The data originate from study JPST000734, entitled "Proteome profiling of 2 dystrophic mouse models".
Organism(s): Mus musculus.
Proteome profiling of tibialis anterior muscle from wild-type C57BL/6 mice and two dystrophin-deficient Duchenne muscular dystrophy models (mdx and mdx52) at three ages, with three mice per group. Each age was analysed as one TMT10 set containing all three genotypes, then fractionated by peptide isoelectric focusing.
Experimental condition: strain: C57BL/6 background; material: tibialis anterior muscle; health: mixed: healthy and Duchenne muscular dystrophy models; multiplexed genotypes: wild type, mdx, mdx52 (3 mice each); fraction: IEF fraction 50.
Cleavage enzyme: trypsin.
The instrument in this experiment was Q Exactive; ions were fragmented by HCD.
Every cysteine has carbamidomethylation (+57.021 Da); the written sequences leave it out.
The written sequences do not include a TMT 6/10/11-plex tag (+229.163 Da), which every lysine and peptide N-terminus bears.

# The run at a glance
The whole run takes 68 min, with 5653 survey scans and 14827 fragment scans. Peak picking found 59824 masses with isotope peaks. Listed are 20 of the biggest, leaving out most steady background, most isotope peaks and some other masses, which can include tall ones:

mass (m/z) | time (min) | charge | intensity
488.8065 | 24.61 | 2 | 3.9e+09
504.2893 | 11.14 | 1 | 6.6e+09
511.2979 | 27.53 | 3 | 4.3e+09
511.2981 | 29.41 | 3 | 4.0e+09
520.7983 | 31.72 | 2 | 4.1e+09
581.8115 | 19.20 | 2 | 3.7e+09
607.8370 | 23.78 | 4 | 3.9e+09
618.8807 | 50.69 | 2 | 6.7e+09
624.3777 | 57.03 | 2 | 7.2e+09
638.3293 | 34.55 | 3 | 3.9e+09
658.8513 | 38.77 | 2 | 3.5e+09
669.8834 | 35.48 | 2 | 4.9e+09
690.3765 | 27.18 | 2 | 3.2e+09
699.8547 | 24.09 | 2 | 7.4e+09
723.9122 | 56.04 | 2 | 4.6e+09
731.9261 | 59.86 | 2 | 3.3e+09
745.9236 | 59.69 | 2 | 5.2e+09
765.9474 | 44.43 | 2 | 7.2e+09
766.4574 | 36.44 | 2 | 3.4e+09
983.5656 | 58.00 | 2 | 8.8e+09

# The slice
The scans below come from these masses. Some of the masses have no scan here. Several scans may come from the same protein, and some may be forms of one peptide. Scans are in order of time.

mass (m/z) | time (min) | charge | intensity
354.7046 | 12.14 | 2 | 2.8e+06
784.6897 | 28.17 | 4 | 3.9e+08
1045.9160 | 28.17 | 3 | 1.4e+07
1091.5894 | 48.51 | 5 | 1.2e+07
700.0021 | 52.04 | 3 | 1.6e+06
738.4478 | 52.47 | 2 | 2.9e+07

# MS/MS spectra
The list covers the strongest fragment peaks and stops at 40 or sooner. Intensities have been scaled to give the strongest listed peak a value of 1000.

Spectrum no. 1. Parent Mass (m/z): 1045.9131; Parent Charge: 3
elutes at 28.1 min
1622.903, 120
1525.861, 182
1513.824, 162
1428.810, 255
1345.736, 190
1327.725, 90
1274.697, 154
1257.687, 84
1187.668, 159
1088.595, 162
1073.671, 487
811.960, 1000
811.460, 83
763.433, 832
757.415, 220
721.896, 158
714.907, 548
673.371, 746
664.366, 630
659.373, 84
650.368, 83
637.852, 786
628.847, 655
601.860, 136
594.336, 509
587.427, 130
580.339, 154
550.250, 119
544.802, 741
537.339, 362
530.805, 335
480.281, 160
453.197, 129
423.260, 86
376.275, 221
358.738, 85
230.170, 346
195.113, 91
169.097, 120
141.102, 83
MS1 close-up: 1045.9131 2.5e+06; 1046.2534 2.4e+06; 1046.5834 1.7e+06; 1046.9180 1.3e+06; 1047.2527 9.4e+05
Top candidate: KEENEVSAPAPPPEEPNKEK
Certainty: confident
From: Myosin-binding protein C, slow-type (Mybpc1, Q6P6L5)
Fragment assignments: 141.102: internal-AP-CO, 169.097: internal-AP, 195.113: internal-PP, 230.170: whole tag, 358.738: b2++, 376.275: y1+, 423.260: b3++, 453.197: internal-PPEE, 480.281: b4++, 537.339: y5++, 544.802: b5++, 550.250: internal-PPPEE, 587.427: b1+, 594.336: b6++, 601.860: y6++, 628.847: b7-H2O++, 637.852: b7++, 664.366: b8-H2O++, 673.371: b8++, 714.907: y8++, 721.896: b9++, 757.415: b10++, 763.433: y9++, 811.960: y10++, 1073.671: y5+, 1088.595: b5+, 1187.668: b6+, 1274.697: b7+, 1327.725: b8-H2O+, 1345.736: b8+, 1428.810: y8+, 1513.824: b10+, 1525.861: y9+, 1622.903: y10+

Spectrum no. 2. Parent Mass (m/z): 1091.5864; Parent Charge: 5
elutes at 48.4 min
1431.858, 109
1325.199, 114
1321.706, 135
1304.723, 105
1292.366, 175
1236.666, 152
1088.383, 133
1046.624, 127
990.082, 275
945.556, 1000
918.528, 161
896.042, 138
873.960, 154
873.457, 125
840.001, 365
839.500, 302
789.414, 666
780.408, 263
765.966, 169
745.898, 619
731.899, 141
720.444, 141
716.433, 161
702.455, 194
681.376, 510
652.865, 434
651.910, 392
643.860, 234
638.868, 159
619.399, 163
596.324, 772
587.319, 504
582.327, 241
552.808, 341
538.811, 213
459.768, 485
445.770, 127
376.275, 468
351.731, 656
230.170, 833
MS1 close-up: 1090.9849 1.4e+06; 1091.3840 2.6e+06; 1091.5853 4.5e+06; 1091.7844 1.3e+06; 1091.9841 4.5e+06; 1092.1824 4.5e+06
Top candidate: KDSEWSLGESPAGGEEQDKQNANSQLSTLFVEKPQTGSVK as its M+2 isotope
Certainty: fairly confident
From: a variant or close relative of Myosin-binding protein C, slow-type (Mybpc1, Q6P6L5)
Fragment assignments: 230.170: whole tag, 351.731: b2++, 376.275: y1+, 459.768: b4++, 552.808: b5++, 587.319: b6-H2O++, 596.324: b6++, 619.399: y4+, 643.860: b7-H2O++, 651.910: y8++, 652.865: b7++, 681.376: b8++, 702.455: b2+, 716.433: y9++, 720.444: y5+, 745.898: b9++, 765.966: y10++, 780.408: b10-H2O++, 789.414: b10++, 839.500: y11++, 840.001: y11++ iso1, 873.457: b12++, 873.960: b12++ iso1, 896.042: y12++, 918.528: b4+, 945.556: y7+, 990.082: y14++, 1046.624: y15++, 1292.366: y30+++, 1304.723: b7+, 1431.858: y9+

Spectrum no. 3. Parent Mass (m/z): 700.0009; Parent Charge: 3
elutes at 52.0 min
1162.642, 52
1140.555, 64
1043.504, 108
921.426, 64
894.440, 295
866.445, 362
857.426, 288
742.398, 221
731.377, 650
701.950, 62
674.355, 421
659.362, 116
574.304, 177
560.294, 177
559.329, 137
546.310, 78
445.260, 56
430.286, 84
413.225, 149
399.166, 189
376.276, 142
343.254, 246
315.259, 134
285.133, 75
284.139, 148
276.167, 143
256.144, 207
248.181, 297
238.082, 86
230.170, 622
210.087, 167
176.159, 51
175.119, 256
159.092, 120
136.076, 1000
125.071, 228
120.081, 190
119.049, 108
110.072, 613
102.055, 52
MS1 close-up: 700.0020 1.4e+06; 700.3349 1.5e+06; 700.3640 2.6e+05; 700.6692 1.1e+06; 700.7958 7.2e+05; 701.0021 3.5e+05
Top candidate: ISEDGYPWDM(+15.99)VFHTR
Certainty: confident
From: Dimethylaniline monooxygenase [N-oxide-forming] 2 (Fmo2, Q8K2I3)
Fragment assignments: 102.055: imm E, 110.072: imm H, 120.081: imm F, 136.076: imm Y, 159.092: imm W, 175.119: y1+, 230.170: whole tag, 256.144: internal-PW-CO, 276.167: y2+, 284.139: internal-PW, 285.133: internal-FH, 315.259: a1+, 343.254: b1+, 399.166: internal-PWD, 413.225: y3+, 430.286: b2+, 559.329: b3+, 560.294: y4+, 659.362: y5+, 674.355: b4+, 731.377: b5+, 742.398: y6-CH4SO+, 857.426: y7-CH4SO+, 866.445: a6+, 894.440: b6+, 921.426: y7+, 1043.504: y8-CH4SO+, 1140.555: y9-CH4SO+

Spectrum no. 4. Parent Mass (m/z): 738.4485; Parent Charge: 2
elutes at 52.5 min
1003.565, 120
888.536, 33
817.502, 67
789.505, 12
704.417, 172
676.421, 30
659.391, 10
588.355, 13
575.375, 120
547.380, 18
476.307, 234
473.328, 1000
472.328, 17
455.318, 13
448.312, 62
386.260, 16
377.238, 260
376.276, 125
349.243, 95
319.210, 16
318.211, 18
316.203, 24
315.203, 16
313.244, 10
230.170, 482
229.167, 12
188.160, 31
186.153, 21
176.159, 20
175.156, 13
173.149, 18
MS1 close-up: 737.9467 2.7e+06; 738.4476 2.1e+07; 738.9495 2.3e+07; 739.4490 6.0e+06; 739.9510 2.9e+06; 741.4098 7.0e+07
Top candidate: FVVELADPK
Certainty: confident
From: Myosin-binding protein C, slow-type (Mybpc1, Q6P6L5)
Fragment assignments: 230.170: whole tag, 349.243: a1+, 376.276: y1+, 377.238: b1+, 448.312: a2+, 455.318: y2-H2O+, 473.328: y2+, 476.307: b2+, 547.380: a3+, 575.375: b3+, 588.355: y3+, 659.391: y4+, 676.421: a4+, 704.417: b4+, 789.505: a5+, 817.502: b5+, 888.536: b6+, 1003.565: b7+

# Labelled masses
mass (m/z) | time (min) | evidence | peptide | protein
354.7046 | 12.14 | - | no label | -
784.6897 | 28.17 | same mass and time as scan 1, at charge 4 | KEENEVSAPAPPPEEPNKEK | Mybpc1
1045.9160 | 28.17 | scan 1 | KEENEVSAPAPPPEEPNKEK | Mybpc1
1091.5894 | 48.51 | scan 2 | KDSEWSLGESPAGGEEQDKQNANSQLSTLFVEKPQTGSVK as its M+2 isotope | a variant or close relative of Mybpc1
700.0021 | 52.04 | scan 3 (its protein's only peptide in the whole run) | ISEDGYPWDM(+15.99)VFHTR | Fmo2 (rests on one peptide)
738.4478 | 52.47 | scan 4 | FVVELADPK | Mybpc1

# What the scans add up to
- Scans 1, 2 and 4: 3 peptides of Myosin-binding protein C, slow-type (Mybpc1, Q6P6L5) or of its close relatives.